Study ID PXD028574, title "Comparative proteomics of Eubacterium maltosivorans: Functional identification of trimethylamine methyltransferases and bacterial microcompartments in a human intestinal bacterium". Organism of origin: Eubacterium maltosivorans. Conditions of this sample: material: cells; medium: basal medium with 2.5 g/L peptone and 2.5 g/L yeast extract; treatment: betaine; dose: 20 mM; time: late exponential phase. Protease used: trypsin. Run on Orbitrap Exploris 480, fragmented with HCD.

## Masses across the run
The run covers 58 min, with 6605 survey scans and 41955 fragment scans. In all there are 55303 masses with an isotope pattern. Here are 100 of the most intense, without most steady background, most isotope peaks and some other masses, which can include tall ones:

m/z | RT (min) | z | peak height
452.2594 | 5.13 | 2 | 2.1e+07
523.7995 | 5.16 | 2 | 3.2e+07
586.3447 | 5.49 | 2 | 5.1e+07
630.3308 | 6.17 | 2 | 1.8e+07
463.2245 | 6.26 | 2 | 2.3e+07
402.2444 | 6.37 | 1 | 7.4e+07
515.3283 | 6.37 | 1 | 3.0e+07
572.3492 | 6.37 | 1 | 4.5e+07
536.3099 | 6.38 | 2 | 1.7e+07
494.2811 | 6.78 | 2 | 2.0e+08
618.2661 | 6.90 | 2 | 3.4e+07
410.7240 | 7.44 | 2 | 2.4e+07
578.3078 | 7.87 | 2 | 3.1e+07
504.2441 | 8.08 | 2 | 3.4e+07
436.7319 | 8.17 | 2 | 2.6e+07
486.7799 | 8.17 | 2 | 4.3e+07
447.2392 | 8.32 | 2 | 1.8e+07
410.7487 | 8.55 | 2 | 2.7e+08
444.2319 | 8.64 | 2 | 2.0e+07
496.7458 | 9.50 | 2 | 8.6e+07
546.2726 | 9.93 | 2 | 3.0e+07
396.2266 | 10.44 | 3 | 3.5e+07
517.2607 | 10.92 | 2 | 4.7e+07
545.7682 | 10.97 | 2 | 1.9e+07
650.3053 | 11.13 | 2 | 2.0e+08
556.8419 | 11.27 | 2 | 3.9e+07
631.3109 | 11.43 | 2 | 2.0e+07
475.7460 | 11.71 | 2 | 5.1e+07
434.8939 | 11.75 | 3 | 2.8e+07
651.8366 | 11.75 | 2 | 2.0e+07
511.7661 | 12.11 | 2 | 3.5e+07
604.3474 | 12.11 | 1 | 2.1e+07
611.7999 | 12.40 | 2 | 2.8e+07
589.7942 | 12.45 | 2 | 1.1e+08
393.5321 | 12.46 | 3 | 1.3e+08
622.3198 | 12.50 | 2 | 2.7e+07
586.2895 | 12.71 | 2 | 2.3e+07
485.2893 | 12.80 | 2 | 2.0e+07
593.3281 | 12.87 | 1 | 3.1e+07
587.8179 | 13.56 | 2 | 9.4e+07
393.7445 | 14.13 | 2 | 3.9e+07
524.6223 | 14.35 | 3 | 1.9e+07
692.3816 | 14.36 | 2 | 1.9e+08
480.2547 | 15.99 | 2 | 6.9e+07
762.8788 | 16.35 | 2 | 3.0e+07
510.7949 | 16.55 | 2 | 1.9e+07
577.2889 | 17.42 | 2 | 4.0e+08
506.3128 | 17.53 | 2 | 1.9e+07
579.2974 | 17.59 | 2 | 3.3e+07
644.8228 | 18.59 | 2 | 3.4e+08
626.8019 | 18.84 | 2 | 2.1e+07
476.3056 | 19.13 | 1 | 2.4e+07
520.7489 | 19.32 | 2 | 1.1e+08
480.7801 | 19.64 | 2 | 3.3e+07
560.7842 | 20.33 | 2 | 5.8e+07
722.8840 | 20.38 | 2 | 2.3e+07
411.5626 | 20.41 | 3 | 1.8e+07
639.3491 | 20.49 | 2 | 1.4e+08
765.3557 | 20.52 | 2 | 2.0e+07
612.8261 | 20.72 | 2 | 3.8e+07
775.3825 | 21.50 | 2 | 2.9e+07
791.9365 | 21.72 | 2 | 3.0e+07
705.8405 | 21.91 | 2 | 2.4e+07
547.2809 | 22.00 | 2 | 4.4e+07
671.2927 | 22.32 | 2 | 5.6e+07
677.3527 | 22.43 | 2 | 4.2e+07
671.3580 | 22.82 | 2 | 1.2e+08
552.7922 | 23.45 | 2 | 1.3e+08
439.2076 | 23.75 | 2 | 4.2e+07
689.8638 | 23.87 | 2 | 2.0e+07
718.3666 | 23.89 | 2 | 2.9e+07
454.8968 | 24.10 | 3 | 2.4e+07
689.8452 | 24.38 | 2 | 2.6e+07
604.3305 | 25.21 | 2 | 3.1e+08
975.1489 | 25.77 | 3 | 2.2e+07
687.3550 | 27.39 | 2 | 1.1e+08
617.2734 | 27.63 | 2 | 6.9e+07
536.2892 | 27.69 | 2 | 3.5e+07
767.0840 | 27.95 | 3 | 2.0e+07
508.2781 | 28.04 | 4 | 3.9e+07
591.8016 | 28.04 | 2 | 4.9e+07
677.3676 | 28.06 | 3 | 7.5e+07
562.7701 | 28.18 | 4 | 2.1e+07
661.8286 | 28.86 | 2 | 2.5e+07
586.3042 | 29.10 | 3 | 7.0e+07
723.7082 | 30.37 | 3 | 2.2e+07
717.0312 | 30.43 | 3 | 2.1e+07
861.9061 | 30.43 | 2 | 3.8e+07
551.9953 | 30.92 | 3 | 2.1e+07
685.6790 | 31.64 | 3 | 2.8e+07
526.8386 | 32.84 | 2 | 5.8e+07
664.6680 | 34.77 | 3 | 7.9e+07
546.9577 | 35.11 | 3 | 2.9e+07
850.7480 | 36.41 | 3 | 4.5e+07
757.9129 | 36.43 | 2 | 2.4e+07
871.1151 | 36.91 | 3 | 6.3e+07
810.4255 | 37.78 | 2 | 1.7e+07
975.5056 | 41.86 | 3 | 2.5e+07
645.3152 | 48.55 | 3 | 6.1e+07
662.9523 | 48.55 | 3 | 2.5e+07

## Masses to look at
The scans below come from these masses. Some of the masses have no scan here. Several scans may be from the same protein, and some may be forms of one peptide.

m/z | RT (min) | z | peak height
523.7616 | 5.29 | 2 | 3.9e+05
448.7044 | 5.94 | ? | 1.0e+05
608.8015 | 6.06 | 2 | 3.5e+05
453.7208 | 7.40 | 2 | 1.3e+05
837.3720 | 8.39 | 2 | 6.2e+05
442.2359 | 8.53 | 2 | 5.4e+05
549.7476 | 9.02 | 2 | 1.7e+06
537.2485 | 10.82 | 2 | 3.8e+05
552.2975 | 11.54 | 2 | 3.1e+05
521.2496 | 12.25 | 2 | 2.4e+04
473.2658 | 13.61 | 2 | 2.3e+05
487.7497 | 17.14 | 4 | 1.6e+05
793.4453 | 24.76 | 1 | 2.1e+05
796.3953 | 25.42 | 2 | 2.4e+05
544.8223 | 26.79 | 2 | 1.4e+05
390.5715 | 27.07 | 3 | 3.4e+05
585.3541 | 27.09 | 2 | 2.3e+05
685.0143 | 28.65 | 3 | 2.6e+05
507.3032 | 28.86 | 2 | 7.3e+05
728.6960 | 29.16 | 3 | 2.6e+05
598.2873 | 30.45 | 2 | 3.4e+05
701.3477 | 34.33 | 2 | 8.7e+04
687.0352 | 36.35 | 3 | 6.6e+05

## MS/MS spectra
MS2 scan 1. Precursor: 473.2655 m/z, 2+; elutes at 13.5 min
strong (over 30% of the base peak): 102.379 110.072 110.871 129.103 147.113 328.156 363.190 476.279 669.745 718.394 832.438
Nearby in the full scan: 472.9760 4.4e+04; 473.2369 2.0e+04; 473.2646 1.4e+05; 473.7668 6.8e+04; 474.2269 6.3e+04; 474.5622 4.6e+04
Proposed peptide: LNEILSEK (very strong)
Marked peaks: 832.438 -> y7; 718.394 -> y6; 476.279 -> y4; 129.103 -> y1-H2O; 147.113 -> y1; 363.190 -> y3

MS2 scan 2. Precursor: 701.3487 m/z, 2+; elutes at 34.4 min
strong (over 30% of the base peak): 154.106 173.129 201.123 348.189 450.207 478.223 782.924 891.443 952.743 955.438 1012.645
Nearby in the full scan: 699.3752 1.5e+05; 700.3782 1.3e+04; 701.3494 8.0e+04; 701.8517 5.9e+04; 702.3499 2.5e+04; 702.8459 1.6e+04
Proposed peptide: TVFVPYEM[+15.9949]LMR (weak) or TVFVPYEMLM[+15.9949]R (weak)
Localization is not certain.
Marked peaks under the best match: 891.443 -> y7-CH4SO; 955.438 -> y7; 201.123 -> b2; 348.189 -> b3; 173.129 -> a2; 478.223 -> y7^2

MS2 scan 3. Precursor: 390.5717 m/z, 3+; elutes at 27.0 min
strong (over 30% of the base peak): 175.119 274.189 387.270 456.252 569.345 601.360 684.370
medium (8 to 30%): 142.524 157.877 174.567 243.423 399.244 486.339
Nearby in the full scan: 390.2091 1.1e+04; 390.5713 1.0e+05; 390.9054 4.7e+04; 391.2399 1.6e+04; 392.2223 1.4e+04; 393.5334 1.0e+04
Proposed peptide: RLEGLDVLVR (very strong)
Marked peaks: 387.270 -> y3; 684.370 -> b6; 456.252 -> b4; 601.360 -> y5; 175.119 -> y1; 569.345 -> b5; 274.189 -> y2; 486.339 -> y4

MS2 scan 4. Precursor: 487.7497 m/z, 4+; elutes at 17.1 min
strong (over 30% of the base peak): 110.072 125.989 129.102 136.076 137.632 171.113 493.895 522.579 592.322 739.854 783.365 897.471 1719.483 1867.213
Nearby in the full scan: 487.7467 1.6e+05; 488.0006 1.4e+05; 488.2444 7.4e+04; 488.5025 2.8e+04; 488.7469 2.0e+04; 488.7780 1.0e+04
Proposed peptide: VALVSGGGSGHEPAHGGFVGR (strong)
Marked peaks: 522.579 -> y17^3; 783.365 -> y17^2; 897.471 -> y9; 171.113 -> b2; 592.322 -> y6; 739.854 -> y16^2; 110.072 -> immonium H

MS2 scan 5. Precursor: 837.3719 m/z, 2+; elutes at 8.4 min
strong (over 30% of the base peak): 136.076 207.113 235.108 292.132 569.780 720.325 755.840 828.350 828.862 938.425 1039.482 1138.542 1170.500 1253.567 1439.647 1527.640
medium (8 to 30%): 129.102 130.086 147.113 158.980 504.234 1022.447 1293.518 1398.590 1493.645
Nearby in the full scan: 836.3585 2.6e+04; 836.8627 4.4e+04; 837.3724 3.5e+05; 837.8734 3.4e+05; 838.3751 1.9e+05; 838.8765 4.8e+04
Proposed peptide: YAGEDVTYRDNNEK (very strong)
Marked peaks: 207.113 -> a2; 755.840 -> y13^2; 720.325 -> y12^2; 136.076 -> immonium Y; 1439.647 -> y12; 1039.482 -> y8; 235.108 -> b2; 828.862 -> prec-NH3^2; 1253.567 -> y10; 1138.542 -> y9; 1170.500 -> b10; 569.780 -> y9^2; 292.132 -> b3; 938.425 -> y7; 1527.640 -> b13; 1022.447 -> y8-NH3; 1493.645 -> y13-NH3; 147.113 -> y1; 130.086 -> y1-NH3; 504.234 -> y4; 1398.590 -> b12; 129.102 -> y1-H2O

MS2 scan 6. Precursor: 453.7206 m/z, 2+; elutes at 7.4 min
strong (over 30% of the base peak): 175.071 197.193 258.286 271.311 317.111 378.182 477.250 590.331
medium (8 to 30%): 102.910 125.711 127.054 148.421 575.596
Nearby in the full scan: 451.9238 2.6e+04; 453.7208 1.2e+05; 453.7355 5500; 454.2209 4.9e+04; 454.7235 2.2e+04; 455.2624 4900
Proposed peptide: DSNLVGC[+71.0371]K (weak)
Marked peaks: 378.182 -> y3; 477.250 -> y4; 175.071 -> a2; 317.111 -> b3; 590.331 -> y5

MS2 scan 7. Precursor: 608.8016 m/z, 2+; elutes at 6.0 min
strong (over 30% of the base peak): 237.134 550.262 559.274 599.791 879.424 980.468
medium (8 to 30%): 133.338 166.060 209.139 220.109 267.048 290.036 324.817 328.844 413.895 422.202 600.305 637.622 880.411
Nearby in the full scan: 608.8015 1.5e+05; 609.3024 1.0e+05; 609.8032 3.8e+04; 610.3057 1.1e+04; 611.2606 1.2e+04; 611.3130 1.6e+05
Proposed peptide: VHTGLTADC[+71.0371]TK (weak)
Marked peaks: 237.134 -> b2; 980.468 -> y9; 559.274 -> y10^2; 550.262 -> y10-H2O^2; 599.791 -> prec-H2O^2; 879.424 -> y8; 422.202 -> y3; 209.139 -> a2

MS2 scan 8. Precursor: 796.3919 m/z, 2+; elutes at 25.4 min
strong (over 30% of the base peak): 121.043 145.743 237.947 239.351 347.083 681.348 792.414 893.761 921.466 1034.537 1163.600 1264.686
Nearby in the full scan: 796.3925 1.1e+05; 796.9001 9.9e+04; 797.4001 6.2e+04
Proposed peptide: ETPTELEFEQIQK (strong)
Marked peaks: 681.348 -> y11^2; 1163.600 -> y9; 921.466 -> y7; 792.414 -> y6; 1034.537 -> y8

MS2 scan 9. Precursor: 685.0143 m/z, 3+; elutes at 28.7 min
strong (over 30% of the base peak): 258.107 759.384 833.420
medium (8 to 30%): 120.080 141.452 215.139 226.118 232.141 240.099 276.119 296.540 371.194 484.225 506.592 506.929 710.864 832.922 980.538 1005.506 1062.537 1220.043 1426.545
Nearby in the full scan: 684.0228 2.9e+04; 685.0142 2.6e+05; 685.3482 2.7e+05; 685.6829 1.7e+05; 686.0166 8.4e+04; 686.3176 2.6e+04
Proposed peptide: SSTLFPQMVGHTIAVHDGR (strong)
Marked peaks: 759.384 -> y14^2; 258.107 -> b3-H2O; 833.420 -> y15^2 13C; 232.141 -> y2; 832.922 -> y15^2; 1062.537 -> y10; 276.119 -> b3; 371.194 -> b4-H2O; 484.225 -> y4; 120.080 -> immonium F; 1005.506 -> y9; 215.139 -> internal TL; 226.118 -> internal PQ; 710.864 -> y13^2

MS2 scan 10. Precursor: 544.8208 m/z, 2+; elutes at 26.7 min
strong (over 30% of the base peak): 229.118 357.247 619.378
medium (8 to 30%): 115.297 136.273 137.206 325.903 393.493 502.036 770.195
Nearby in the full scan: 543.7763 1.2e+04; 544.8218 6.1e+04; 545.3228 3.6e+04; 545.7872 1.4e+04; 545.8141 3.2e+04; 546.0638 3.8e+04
Proposed peptide: LDIQYVPLK (strong)
Marked peaks: 357.247 -> y3; 619.378 -> y5; 229.118 -> b2

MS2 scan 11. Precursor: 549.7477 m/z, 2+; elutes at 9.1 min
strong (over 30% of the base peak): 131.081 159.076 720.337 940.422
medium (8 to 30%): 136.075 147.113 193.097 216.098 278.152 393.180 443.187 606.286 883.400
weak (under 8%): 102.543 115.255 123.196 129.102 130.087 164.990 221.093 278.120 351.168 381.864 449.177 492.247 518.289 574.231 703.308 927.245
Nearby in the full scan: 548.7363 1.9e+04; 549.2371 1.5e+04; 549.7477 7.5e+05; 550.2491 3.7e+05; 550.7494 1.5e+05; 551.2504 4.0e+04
Proposed peptide: SAGYNNVDMK (very strong)
Marked peaks: 131.081 -> a2; 940.422 -> y8; 159.076 -> b2; 720.337 -> y6; 193.097 -> internal GY-CO; 136.075 -> immonium Y; 278.152 -> y2; 393.180 -> y3; 606.286 -> y5; 216.098 -> b3; 883.400 -> y7; 147.113 -> y1; 443.187 -> internal NNVD; 129.102 -> y1-H2O; 492.247 -> y4; 703.308 -> y6-NH3; 221.093 -> internal GY; 130.087 -> y1-NH3; 449.177 -> internal GYNN

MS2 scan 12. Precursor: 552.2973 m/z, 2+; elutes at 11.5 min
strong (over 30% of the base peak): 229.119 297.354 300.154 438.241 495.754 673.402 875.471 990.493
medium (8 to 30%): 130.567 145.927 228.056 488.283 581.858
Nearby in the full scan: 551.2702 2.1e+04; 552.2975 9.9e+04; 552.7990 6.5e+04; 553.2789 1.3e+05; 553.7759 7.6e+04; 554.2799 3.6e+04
Proposed peptide: IDAMGKELAR (very strong)
Marked peaks: 495.754 -> y9^2; 673.402 -> y6; 438.241 -> y8^2; 875.471 -> y8; 300.154 -> b3; 229.119 -> b2; 990.493 -> y9; 488.283 -> y4

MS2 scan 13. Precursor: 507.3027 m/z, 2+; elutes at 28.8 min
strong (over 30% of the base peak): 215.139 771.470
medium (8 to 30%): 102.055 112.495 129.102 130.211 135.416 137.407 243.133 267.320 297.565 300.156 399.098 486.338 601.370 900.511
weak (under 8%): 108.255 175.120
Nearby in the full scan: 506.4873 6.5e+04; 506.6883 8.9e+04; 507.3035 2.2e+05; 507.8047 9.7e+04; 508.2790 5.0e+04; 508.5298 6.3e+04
Against scan 3, this peptide measures about 156.10 Da lighter. Recurring here: that scan's y1, y4 and y5. Moved by the same mass: scan 3's b4 to 300.156 (b3 here).
Proposed peptide: LEGLDVLVR (very strong)
Marked peaks: 771.470 -> y7; 215.139 -> a2; 601.370 -> y5; 900.511 -> y8; 243.133 -> b2; 486.338 -> y4; 102.055 -> immonium E; 300.156 -> b3; 175.120 -> y1

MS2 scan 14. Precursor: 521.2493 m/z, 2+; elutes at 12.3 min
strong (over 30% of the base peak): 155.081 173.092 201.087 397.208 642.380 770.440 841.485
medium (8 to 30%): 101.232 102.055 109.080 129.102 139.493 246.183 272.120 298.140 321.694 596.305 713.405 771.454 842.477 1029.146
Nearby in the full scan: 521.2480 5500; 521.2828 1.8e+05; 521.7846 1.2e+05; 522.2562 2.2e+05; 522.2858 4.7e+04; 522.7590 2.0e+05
Proposed peptide: unassigned

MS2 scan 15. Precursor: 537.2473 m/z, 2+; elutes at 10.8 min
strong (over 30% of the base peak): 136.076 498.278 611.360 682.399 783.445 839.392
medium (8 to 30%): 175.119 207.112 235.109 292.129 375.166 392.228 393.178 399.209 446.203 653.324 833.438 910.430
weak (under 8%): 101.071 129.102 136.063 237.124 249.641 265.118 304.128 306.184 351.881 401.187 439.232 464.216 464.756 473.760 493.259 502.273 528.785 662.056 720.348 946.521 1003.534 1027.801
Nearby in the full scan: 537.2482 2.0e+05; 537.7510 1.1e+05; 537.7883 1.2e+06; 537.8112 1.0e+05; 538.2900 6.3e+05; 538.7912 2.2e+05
Compared with scan 5, this peptide measures about 600.25 Da lighter. Shared peaks include that scan's b2 and b3. Shifted by that mass: scan 5's y8 to 439.232 (y3 here), y10 to 653.324 (y5 here), y12 to 839.392 (y7 here).
Proposed peptide: YAGEDVTYR (very strong)
Marked peaks: 136.076 -> immonium Y; 839.392 -> y7; 207.112 -> a2; 910.430 -> y8; 653.324 -> y5; 235.109 -> b2; 292.129 -> b3; 175.119 -> y1; 439.232 -> y3
Apparently also in the isolation window: AGYTAIVSHR, 2+, precursor 537.79. Ions: 393.178 -> b4; 399.209 -> y3; 464.216 -> b5; 498.278 -> y4; 611.360 -> y5; 682.399 -> y6; 783.445 -> y7; 1003.534 -> y9

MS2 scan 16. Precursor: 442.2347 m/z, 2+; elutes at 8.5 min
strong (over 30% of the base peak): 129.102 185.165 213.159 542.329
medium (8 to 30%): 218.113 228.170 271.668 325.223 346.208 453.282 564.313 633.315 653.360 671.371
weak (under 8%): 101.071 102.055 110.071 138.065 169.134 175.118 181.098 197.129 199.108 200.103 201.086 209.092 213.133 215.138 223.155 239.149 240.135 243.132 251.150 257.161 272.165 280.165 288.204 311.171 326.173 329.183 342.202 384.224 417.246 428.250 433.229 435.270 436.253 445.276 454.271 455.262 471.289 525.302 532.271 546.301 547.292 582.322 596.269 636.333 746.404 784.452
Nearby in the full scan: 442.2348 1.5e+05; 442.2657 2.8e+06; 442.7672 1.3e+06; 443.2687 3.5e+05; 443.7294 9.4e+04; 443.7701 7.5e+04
Proposed peptide: HLTDELR (strong)
Marked peaks: 633.315 -> y5; 110.071 -> immonium H; 746.404 -> y6; 223.155 -> a2; 251.150 -> b2; 288.204 -> y2; 175.118 -> y1; 102.055 -> immonium E; 417.246 -> y3; 532.271 -> y4; 596.269 -> b5; 433.229 -> prec-H2O^2

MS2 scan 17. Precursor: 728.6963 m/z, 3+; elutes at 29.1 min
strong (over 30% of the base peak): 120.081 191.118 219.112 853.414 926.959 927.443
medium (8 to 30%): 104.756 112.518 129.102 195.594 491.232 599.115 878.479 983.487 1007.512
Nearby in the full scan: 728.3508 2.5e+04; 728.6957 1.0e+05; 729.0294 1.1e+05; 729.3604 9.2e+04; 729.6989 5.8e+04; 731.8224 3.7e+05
Proposed peptide: FAIFYDEYKEGYINQKR (strong)
Marked peaks: 926.959 -> y14^2; 853.414 -> y13^2; 120.081 -> immonium F; 219.112 -> b2; 191.118 -> a2; 983.487 -> y15^2; 1007.512 -> y8; 878.479 -> y7

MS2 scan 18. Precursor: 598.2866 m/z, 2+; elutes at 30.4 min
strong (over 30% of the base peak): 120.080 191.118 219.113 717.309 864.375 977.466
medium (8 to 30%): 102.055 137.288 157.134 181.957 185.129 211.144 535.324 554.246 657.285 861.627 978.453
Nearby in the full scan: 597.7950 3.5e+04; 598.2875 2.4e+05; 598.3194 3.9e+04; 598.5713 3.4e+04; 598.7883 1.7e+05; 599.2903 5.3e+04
Proposed peptide: FAIFYDEYK (very strong)
Marked peaks: 120.080 -> immonium F; 864.375 -> y6; 191.118 -> a2; 717.309 -> y5; 219.113 -> b2; 977.466 -> y7; 554.246 -> y4; 157.134 -> internal AI-CO; 185.129 -> internal AI; 102.055 -> immonium E

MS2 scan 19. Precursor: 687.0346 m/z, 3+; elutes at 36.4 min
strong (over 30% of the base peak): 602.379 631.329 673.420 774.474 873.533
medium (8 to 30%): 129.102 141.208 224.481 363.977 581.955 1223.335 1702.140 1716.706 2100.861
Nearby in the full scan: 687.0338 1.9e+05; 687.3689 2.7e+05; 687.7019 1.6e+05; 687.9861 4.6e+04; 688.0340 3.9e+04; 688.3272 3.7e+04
Proposed peptide: GKELANDLDTEVTAVVLGSK (weak)
Marked peaks: 774.474 -> y8; 673.420 -> y7; 873.533 -> y9; 602.379 -> y6; 129.102 -> y1-H2O

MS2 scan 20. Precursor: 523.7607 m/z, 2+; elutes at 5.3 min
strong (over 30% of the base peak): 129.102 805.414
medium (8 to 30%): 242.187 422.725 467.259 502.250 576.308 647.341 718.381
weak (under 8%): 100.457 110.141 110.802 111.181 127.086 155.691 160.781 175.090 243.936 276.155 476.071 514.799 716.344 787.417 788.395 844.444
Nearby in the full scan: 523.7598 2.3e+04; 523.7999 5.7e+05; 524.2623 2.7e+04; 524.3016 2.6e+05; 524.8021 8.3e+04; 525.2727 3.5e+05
Proposed peptide: AMKDVPEEK (strong)
Marked peaks: 129.102 -> y1-H2O; 502.250 -> y4; 422.725 -> y7^2; 844.444 -> y7; 716.344 -> y6; 175.090 -> a2; 276.155 -> y2

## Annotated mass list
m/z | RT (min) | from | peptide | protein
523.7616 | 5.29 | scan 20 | AMKDVPEEK | dITP/XTP pyrophosphatase (A0A4P9CD66)
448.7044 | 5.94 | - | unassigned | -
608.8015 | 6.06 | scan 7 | VHTGLTADC[+71.0371]TK (only a guess) | Electron transfer flavoprotein subunit alpha/FixB family protein (A0A4P9CCM2), if the peptide is right
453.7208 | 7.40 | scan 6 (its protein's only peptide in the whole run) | DSNLVGC[+71.0371]K (only a guess) | Ethanolamine utilization protein EutN (A0A4P9C8B7), if the peptide is right (rests on one peptide)
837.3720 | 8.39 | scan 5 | YAGEDVTYRDNNEK | dITP/XTP pyrophosphatase (A0A4P9CD66)
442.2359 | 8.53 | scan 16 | HLTDELR | LacI family transcriptional regulator (A0A4V1GLK2)
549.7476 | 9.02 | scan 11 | SAGYNNVDMK | 2-hydroxyacid dehydrogenase (A0A4P9C8S8)
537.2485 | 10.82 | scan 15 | YAGEDVTYR | dITP/XTP pyrophosphatase (A0A4P9CD66)
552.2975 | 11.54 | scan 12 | IDAMGKELAR | Electron transfer flavoprotein subunit alpha/FixB family protein (A0A4P9CCM2)
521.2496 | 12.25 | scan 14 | unassigned | -
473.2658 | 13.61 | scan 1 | LNEILSEK | clpP
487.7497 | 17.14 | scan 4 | VALVSGGGSGHEPAHGGFVGR | phosphoenolpyruvate--glycerone phosphotransferase (A0A4P9C8Z4)
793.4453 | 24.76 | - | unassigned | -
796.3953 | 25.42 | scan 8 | ETPTELEFEQIQK | nusG
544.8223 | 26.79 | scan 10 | LDIQYVPLK | 2-hydroxyacid dehydrogenase (A0A4P9C8S8)
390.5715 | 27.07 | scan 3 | RLEGLDVLVR | phosphoenolpyruvate--glycerone phosphotransferase (A0A4P9C8Z4)
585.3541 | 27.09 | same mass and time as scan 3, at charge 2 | RLEGLDVLVR | phosphoenolpyruvate--glycerone phosphotransferase (A0A4P9C8Z4)
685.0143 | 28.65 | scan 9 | SSTLFPQMVGHTIAVHDGR | rpsS
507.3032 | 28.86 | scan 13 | LEGLDVLVR | phosphoenolpyruvate--glycerone phosphotransferase (A0A4P9C8Z4)
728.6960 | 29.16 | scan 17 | FAIFYDEYKEGYINQKR | LacI family transcriptional regulator (A0A4V1GLK2)
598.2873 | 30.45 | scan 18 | FAIFYDEYK | LacI family transcriptional regulator (A0A4V1GLK2)
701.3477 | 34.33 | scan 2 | TVFVPYEM[+15.9949]LMR (site uncertain) | LacI family transcriptional regulator (A0A4V1GLK2)
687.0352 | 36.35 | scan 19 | GKELANDLDTEVTAVVLGSK (uncertain) | Electron transfer flavoprotein subunit alpha/FixB family protein (A0A4P9CCM2), if the peptide is right

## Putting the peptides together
- Scans 2, 16, 17 and 18: 4 peptides of LacI family transcriptional regulator (CPZ25_001705, A0A4V1GLK2). These scans cover residues 126-132, 180-196 and 318-328 of its 337 residues.
- Scans 3, 4 and 13: 3 peptides of phosphoenolpyruvate--glycerone phosphotransferase (CPZ25_007840, A0A4P9C8Z4). These scans cover residues 29-38 and 46-66 of its 330 residues.
- Scans 5, 15 and 20: 3 peptides of dITP/XTP pyrophosphatase (CPZ25_017590, A0A4P9CD66). These scans cover residues 91-104 and 108-116 of its 199 residues.
- Scans 10 and 11: 2 peptides of 2-hydroxyacid dehydrogenase (CPZ25_006790, A0A4P9C8S8). These scans cover residues 76-85 and 181-189 of its 345 residues.